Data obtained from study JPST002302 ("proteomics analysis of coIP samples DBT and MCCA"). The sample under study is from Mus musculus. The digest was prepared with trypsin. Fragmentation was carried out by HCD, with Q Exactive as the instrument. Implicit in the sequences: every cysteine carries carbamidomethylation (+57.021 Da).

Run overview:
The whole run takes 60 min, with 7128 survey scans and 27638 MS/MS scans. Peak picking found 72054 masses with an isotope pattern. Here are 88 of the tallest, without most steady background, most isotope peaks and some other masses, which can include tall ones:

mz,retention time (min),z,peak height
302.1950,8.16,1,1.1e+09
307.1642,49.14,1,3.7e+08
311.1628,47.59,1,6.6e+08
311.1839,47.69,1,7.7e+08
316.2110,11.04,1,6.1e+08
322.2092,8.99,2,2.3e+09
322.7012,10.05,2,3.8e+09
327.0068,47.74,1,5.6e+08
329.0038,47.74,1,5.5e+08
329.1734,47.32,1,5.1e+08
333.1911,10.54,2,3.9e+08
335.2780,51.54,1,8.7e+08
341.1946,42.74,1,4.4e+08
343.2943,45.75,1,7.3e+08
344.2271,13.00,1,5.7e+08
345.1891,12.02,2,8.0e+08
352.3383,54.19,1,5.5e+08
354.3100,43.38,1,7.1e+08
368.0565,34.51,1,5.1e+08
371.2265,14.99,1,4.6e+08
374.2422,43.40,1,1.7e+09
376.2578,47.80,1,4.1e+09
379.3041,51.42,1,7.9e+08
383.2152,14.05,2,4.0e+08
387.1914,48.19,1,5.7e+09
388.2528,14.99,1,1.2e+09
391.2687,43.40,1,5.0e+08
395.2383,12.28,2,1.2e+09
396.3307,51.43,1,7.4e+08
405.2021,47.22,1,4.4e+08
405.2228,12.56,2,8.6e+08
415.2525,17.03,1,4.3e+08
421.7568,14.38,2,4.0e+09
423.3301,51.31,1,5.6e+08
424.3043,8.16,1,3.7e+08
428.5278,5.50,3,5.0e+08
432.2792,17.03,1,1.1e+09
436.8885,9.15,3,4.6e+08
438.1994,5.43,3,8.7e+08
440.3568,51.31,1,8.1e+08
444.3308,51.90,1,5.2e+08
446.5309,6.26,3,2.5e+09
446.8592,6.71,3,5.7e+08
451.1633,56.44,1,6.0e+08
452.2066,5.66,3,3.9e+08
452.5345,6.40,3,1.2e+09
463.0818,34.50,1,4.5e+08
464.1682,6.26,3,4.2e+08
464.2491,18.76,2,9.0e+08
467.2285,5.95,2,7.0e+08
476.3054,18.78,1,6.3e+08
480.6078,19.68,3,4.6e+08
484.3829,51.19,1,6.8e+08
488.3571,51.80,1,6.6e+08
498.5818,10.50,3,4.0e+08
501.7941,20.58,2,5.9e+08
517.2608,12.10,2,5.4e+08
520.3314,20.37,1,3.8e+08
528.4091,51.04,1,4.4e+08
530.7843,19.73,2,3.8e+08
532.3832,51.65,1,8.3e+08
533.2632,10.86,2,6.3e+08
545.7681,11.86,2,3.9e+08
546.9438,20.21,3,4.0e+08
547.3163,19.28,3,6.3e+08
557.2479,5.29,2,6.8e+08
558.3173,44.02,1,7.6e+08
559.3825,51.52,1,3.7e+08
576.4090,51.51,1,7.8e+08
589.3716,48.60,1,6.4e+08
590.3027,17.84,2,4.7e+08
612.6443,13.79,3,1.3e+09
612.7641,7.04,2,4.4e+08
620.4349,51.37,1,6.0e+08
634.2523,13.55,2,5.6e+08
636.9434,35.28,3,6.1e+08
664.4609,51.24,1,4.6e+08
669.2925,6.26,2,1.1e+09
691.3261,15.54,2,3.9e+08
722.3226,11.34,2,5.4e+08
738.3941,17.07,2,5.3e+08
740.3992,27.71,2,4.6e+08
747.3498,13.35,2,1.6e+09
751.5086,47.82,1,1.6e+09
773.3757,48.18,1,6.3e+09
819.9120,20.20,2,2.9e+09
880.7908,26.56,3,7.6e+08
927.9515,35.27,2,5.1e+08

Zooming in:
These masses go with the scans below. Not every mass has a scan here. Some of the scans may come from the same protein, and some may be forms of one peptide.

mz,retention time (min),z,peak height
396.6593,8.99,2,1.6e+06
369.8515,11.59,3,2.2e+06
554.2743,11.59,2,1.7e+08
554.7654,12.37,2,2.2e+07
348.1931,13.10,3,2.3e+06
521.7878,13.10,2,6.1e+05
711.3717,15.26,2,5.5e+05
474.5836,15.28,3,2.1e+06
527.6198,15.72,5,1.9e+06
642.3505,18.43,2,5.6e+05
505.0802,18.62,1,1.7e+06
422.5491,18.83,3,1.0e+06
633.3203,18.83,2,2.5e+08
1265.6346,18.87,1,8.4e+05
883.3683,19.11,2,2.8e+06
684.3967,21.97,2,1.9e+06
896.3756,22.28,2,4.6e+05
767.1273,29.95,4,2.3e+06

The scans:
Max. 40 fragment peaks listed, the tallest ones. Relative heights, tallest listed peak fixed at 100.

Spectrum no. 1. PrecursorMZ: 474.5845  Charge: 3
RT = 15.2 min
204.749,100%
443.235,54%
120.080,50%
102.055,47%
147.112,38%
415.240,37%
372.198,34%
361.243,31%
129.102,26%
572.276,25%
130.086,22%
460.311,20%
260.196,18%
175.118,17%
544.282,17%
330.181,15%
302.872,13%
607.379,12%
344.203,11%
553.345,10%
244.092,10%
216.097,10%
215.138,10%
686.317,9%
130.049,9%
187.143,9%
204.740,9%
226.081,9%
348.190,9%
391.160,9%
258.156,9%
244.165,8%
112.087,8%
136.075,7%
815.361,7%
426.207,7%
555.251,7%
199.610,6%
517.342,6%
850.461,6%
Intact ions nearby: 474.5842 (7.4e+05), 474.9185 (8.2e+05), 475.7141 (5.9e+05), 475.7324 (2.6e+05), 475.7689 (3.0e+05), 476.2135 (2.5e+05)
Shortlist:
* RTNAENEFVTIK: 0.99
From: Keratin, type II cytoskeletal 1 (KRT1, P04264, Homo sapiens) (or a close relative), a common contaminant
Ions assigned: 102.055 [Imm-E] | 112.087 [Imm-R-NH3] | 120.080 [Imm-F] | 129.102 [y1-H2O] | 130.086 [y1-NH3] | 147.112 [y1] | 187.143 [int. TI-CO] | 215.138 [int. TI] | 216.097 [int. TN] | 226.081 [int. EN-H2O] | 244.092 [int. EN] | 258.156 [b2] | 260.196 [y2] | 330.181 [int. FVT-H2O] | 344.203 [a3] | 348.190 [int. FVT] | 361.243 [y3] | 372.198 [b3] | 391.160 [int. NEF] | 415.240 [a4] | 426.207 [b4-NH3] | 443.235 [b4] | 460.311 [y4] | 544.282 [a5] | 555.251 [b5-NH3] | 572.276 [b5] | 607.379 [y5] | 686.317 [b6] | 815.361 [b7] | 850.461 [y7]

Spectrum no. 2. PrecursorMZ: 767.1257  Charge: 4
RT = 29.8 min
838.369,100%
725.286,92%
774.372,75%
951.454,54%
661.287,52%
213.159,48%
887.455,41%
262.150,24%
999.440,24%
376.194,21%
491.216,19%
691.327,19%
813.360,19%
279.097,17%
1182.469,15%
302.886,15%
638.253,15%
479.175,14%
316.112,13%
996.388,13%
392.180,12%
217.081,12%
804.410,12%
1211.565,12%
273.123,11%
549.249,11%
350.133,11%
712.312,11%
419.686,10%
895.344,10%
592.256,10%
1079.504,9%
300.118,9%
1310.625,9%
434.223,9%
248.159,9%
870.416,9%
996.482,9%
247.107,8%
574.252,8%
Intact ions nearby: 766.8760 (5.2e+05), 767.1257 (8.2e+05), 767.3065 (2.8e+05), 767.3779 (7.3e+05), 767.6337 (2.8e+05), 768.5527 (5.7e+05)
Shortlist:
* VLYDAEISQIHQSVTDTNVILSM[Oxidation]DNSR via the M+1 peak: 0.85
* something else: 0.15
From: Keratin, type II cytoskeletal 2 epidermal (KRT2, P35908, Homo sapiens) (or a close relative), a common contaminant
Ions assigned: 213.159 [b2] | 217.081 [int. TD] | 262.150 [y2] | 279.097 [int. YD] | 316.112 [int. DAE] | 350.133 [int. YDA] | 376.194 [y3] | 392.180 [int. LYD] | 419.686 [y7²⁺] | 479.175 [int. YDAE] | 491.216 [y4] | 574.252 [y5-CH4SO] | 638.253 [y5] | 661.287 [y6-CH4SO] | 691.327 [b6] | 725.286 [y6] | 774.372 [y7-CH4SO] | 804.410 [b7] | 838.369 [y7] | 887.455 [y8-CH4SO] | 951.454 [y8]

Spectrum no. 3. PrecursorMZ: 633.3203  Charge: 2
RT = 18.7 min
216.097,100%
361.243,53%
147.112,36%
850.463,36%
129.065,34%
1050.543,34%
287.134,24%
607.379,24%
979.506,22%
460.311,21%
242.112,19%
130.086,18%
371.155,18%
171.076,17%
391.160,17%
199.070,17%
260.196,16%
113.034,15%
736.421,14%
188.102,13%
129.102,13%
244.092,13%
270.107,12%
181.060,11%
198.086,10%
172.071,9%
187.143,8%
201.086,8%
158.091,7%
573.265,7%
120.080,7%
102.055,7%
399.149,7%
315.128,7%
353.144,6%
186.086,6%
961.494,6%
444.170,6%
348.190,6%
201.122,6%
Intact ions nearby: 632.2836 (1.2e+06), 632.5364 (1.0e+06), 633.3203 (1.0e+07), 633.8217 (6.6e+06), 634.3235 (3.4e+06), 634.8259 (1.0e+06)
Relative to scan 1, the neutral mass is about 156.11 Da lighter. Shared peaks include that scan's y1, y2, y3, y4, y5 and y7. Moved by the same mass: that scan's b3 to 216.097 (b2 here), b4 to 287.134 (b3 here).
Shortlist:
* TNAENEFVTIK: 0.99
From: Keratin, type II cytoskeletal 1 (KRT1, P04264, Homo sapiens) (or a close relative), a common contaminant
Ions assigned: 102.055 [Imm-E] | 120.080 [Imm-F] | 129.102 [y1-H2O] | 130.086 [y1-NH3] | 147.112 [y1] | 158.091 [int. NA-CO] | 186.086 [int. NA] | 188.102 [a2] | 198.086 [b2-H2O] | 199.070 [b2-NH3] | 201.086 [int. AE] | 201.122 [int. VT] | 216.097 [b2] | 244.092 [int. EN] | 260.196 [y2] | 270.107 [b3-NH3] | 287.134 [b3] | 315.128 [int. NAE] | 348.190 [int. FVT] | 361.243 [y3] | 391.160 [int. NEF] | 399.149 [b4-NH3] | 444.170 [int. AENE] | 460.311 [y4] | 607.379 [y5] | 736.421 [y6] | 850.463 [y7] | 961.494 [y8-H2O] | 979.506 [y8] | 1050.543 [y9]

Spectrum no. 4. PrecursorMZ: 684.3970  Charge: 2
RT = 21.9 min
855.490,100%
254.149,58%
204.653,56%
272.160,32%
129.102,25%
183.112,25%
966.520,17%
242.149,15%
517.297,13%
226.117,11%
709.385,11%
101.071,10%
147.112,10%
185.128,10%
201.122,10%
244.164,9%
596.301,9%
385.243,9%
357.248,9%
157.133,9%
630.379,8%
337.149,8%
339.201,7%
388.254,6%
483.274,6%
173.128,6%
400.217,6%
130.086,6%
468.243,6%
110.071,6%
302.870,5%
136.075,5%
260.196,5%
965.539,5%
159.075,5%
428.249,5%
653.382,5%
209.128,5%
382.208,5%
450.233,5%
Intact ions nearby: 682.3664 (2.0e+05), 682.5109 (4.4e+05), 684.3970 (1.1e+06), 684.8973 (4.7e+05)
Shortlist:
* LSALQPQIEQLK: 0.99
From: Dystrophin (Dmd, P11531)
Ions assigned: 101.071 [Imm-Q] | 129.102 [y1-H2O] | 130.086 [y1-NH3] | 147.112 [y1] | 157.133 [int. AL-CO] | 159.075 [int. SA] | 173.128 [a2] | 183.112 [b2-H2O] | 185.128 [int. AL] | 201.122 [b2] | 226.117 [int. QP] | 242.149 [int. LQ] | 244.164 [a3] | 254.149 [b3-H2O] | 260.196 [y2] | 272.160 [b3] | 339.201 [int. LQP] | 357.248 [a4] | 385.243 [b4] | 388.254 [y3] | 400.217 [int. SALQ] | 428.249 [y7²⁺] | 468.243 [int. PQIE] | 483.274 [y8-H2O²⁺] | 517.297 [y4] | 596.301 [int. PQIEQ] | 630.379 [y5] | 709.385 [int. PQIEQL] | 855.490 [y7] | 965.539 [y8-H2O] | 966.520 [y8-NH3]

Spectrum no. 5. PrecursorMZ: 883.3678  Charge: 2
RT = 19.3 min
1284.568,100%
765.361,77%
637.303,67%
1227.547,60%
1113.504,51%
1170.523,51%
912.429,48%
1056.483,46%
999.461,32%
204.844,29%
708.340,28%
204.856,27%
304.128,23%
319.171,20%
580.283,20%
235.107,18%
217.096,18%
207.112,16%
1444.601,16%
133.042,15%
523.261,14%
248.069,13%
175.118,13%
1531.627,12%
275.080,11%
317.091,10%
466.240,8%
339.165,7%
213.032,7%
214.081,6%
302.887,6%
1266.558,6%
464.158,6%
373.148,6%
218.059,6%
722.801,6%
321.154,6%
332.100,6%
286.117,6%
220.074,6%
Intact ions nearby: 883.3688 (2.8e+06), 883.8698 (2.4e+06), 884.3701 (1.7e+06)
Shortlist:
* FSSCGGGGGSFGAGGGFGSR: 0.99
From: Keratin, type II cytoskeletal 1 (KRT1, P04264, Homo sapiens) (or a close relative), a common contaminant
Ions assigned: 133.042 [Imm-C(cam)] | 175.118 [y1] | 207.112 [a2] | 217.096 [b2-H2O] | 218.059 [int. CG] | 220.074 [int. SC-CO] | 235.107 [b2] | 248.069 [int. SC] | 275.080 [int. CGG] | 304.128 [b3-H2O] | 319.171 [y3] | 332.100 [int. CGGG] | 464.158 [b4-H2O] | 466.240 [y4] | 523.261 [y5] | 580.283 [y6] | 637.303 [y7] | 708.340 [y8] | 722.801 [y17²⁺] | 765.361 [y9] | 912.429 [y10] | 999.461 [y11] | 1056.483 [y12] | 1113.504 [y13] | 1170.523 [y14] | 1227.547 [y15] | 1266.558 [y16-H2O] | 1284.568 [y16] | 1444.601 [y17] | 1531.627 [y18]

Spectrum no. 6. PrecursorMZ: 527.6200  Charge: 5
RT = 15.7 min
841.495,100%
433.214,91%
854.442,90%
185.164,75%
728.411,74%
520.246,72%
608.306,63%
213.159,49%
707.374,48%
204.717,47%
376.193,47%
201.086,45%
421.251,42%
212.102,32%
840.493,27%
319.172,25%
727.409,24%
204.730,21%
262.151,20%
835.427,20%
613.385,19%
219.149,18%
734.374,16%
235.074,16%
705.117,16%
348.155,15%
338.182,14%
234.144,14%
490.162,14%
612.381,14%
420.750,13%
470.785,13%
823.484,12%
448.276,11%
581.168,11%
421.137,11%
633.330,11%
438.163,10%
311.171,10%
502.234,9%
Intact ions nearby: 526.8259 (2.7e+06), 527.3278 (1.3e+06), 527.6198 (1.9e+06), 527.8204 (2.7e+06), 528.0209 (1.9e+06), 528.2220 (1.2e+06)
Shortlist: unknown

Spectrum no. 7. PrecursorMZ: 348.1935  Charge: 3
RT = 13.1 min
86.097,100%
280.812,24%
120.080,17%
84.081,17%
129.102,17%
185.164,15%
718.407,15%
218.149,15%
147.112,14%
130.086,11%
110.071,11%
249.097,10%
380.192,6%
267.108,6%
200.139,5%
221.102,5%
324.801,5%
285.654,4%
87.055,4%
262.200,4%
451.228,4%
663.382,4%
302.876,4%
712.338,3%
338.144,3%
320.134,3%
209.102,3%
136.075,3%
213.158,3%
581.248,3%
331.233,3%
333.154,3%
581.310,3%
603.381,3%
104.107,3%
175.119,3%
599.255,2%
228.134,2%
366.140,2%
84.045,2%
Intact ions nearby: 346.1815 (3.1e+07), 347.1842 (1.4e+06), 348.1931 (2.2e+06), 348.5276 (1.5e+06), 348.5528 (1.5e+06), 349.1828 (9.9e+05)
Shortlist:
* LEHAFNIAK: 0.99
From: Dystrophin (Dmd, P11531)
Ions assigned: 84.045 [Imm-E-H2O] | 84.081 [Imm-K-NH3] | 86.097 [Imm-L/I] | 87.055 [Imm-N] | 110.071 [Imm-H] | 120.080 [Imm-F] | 129.102 [y1-H2O] | 130.086 [y1-NH3] | 147.112 [y1] | 200.139 [y2-H2O] | 209.102 [int. HA] | 218.149 [y2] | 228.134 [int. NI] | 249.097 [int. EH-H2O] | 267.108 [int. EH] | 320.134 [int. EHA-H2O] | 331.233 [y3] | 333.154 [int. AFN] | 338.144 [int. EHA] | 380.192 [b3] | 451.228 [b4] | 663.382 [y6] | 712.338 [b6]

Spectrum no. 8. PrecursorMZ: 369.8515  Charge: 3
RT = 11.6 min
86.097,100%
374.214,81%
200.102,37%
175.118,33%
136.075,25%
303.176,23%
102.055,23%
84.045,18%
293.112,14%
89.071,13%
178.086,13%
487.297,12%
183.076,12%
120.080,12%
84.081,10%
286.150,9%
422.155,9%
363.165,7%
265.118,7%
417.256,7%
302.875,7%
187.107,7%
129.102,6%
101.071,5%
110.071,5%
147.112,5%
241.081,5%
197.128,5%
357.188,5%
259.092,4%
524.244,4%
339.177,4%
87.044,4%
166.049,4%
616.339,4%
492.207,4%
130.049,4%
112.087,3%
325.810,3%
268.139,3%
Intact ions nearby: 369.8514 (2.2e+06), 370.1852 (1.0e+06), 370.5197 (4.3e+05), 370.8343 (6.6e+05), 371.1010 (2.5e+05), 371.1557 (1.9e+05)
Shortlist:
* AQYEEIAQR: 0.99
From: Keratin, type II cytoskeletal 2 epidermal (KRT2, P35908, Homo sapiens) (or a close relative), a common contaminant
Ions assigned: 84.045 [Imm-E-H2O] | 86.097 [Imm-L/I] | 101.071 [Imm-Q] | 102.055 [Imm-E] | 112.087 [Imm-R-NH3] | 136.075 [Imm-Y] | 175.118 [y1] | 183.076 [b2-NH3] | 200.102 [b2] | 241.081 [int. EE-H2O] | 259.092 [int. EE] | 265.118 [int. YE-CO] | 286.150 [y2-NH3] | 293.112 [int. YE] | 303.176 [y2] | 357.188 [y3-NH3] | 363.165 [b3] | 374.214 [y3] | 422.155 [int. YEE] | 487.297 [y4] | 492.207 [b4] | 616.339 [y5]

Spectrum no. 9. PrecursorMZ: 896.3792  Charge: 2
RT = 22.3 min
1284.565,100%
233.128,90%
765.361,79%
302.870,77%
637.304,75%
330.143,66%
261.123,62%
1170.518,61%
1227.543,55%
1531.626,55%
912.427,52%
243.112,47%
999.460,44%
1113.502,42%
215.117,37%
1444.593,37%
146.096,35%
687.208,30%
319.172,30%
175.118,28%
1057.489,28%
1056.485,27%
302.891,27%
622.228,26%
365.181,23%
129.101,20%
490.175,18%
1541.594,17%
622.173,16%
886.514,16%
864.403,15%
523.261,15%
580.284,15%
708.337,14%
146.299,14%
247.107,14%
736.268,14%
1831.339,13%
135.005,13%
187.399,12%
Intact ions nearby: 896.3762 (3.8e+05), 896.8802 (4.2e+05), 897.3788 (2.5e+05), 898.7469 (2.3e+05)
Against scan 5, the neutral mass is about 26.02 Da heavier. The peaks in common include scan 5's y11, y12, y13, y14, y15, y16, y17 and y18. Shifted by that mass: that scan's b2 to 261.123.
Shortlist:
* [Delta:H(2)C(2)]-FSSCGGGGGSFGAGGGFGSR: 0.85
* something else: 0.15
From: Keratin, type II cytoskeletal 1 (KRT1, P04264, Homo sapiens) (or a close relative), a common contaminant
Ions assigned: 146.096 [a1] | 175.118 [y1] | 233.128 [a2] | 243.112 [b2-H2O] | 261.123 [b2] | 319.172 [y3] | 330.143 [b3-H2O] | 490.175 [b4-H2O] | 523.261 [y5] | 580.284 [y6] | 622.228 [b6] | 637.304 [y7] | 708.337 [y8] | 736.268 [b8] | 765.361 [y9] | 912.427 [y10] | 999.460 [y11] | 1056.485 [y12] | 1057.489 [y12 isotope] | 1113.502 [y13] | 1170.518 [y14] | 1227.543 [y15] | 1284.565 [y16] | 1444.593 [y17] | 1531.626 [y18]

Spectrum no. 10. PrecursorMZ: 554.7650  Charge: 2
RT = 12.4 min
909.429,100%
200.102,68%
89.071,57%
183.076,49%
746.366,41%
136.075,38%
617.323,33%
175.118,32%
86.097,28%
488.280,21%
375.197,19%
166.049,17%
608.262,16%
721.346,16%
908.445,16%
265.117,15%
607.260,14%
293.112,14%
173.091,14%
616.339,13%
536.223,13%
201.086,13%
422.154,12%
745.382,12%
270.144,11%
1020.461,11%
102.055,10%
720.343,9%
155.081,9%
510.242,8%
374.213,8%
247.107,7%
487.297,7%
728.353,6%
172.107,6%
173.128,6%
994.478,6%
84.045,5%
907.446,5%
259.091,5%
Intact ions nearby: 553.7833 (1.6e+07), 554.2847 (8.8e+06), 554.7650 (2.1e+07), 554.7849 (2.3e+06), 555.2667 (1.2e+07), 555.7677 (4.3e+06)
Relative to scan 8, the neutral mass is about 0.98 Da heavier. Recurring here: that scan's b2 and y1. Moved by the same mass: that scan's y3 to 375.197, y4 to 488.280, y5 to 617.323.
Shortlist:
* AQYEEIAQ[Deamidated]R: 0.95
From: Keratin, type II cytoskeletal 2 epidermal (KRT2, P35908, Homo sapiens) (or a close relative), a common contaminant
Ions assigned: 84.045 [Imm-E-H2O] | 86.097 [Imm-L/I] | 102.055 [Imm-E] | 136.075 [Imm-Y] | 172.107 [a2] | 173.091 [int. AQ[Deamidated]-CO] | 175.118 [y1] | 183.076 [b2-NH3] | 200.102 [b2] | 201.086 [int. AQ[Deamidated]] | 259.091 [int. EE] | 265.117 [int. YE-CO] | 293.112 [int. YE] | 375.197 [y3] | 422.154 [int. YEE] | 488.280 [y4] | 510.242 [y8-H2O²⁺] | 617.323 [y5] | 728.353 [y6-H2O] | 746.366 [y6] | 909.429 [y7] | 1020.461 [y8-NH3]

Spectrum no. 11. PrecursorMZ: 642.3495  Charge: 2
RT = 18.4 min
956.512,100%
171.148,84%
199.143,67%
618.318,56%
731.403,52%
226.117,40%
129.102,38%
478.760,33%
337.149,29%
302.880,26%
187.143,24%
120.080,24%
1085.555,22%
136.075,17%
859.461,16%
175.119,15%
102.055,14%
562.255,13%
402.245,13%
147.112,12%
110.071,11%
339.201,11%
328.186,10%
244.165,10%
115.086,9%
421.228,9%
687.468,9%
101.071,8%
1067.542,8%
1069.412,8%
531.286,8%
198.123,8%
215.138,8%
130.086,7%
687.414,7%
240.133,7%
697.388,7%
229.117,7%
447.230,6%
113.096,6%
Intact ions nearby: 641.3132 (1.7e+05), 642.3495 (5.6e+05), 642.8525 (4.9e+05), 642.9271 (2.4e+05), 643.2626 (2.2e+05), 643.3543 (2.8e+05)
Shortlist:
* VVEPQISELNR: 0.99
From: Dystrophin (Dmd, P11531)
Ions assigned: 101.071 [Imm-Q] | 102.055 [Imm-E] | 171.148 [a2] | 175.119 [y1] | 198.123 [int. PQ-CO] | 199.143 [b2] | 226.117 [int. PQ] | 229.117 [int. VE] | 328.186 [b3] | 339.201 [int. PQI] | 402.245 [y3] | 421.228 [y7-H2O²⁺] | 478.760 [y8²⁺] | 531.286 [y4] | 618.318 [y5] | 731.403 [y6] | 859.461 [y7] | 956.512 [y8] | 1067.542 [y9-H2O] | 1085.555 [y9]

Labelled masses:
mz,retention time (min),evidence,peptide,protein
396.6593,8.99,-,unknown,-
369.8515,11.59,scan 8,AQYEEIAQR,"KRT2 of Homo sapiens (or a close relative), a contaminant"
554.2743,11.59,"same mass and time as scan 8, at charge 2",AQYEEIAQR,"KRT2 of Homo sapiens (or a close relative), a contaminant"
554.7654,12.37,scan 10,AQYEEIAQ[Deamidated]R,"KRT2 of Homo sapiens (or a close relative), a contaminant"
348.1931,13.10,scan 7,LEHAFNIAK,Dmd
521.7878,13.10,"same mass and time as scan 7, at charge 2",LEHAFNIAK,Dmd
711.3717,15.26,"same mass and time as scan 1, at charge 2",RTNAENEFVTIK,"KRT1 of Homo sapiens (or a close relative), a contaminant"
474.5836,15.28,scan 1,RTNAENEFVTIK,"KRT1 of Homo sapiens (or a close relative), a contaminant"
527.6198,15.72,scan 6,unknown,-
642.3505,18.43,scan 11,VVEPQISELNR,Dmd
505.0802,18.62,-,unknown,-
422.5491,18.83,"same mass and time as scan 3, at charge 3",TNAENEFVTIK,"KRT1 of Homo sapiens (or a close relative), a contaminant"
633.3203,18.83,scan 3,TNAENEFVTIK,"KRT1 of Homo sapiens (or a close relative), a contaminant"
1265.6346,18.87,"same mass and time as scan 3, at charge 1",TNAENEFVTIK,"KRT1 of Homo sapiens (or a close relative), a contaminant"
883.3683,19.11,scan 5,FSSCGGGGGSFGAGGGFGSR,"KRT1 of Homo sapiens (or a close relative), a contaminant"
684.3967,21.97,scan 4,LSALQPQIEQLK,Dmd
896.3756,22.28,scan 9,[Delta:H(2)C(2)]-FSSCGGGGGSFGAGGGFGSR,"KRT1 of Homo sapiens (or a close relative), a contaminant"
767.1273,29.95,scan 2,VLYDAEISQIHQSVTDTNVILSM[Oxidation]DNSR via the M+1 peak,"KRT2 of Homo sapiens (or a close relative), a contaminant"

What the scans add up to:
- Scans 1, 3, 5 and 9: 3 peptides of Keratin, type II cytoskeletal 1 (KRT1, P04264, Homo sapiens), a common contaminant. These scans cover residues 46-65 and 277-288 of its 644 residues.
- Scans 2, 8 and 10: 2 peptides of Keratin, type II cytoskeletal 2 epidermal (KRT2, P35908, Homo sapiens), a common contaminant. These scans cover residues 315-341 and 354-362 of its 639 residues.
- Scans 4, 7 and 11: 3 peptides of Dystrophin (Dmd, P11531). These scans cover residues 196-204, 882-893 and 1754-1764 of its 3678 residues.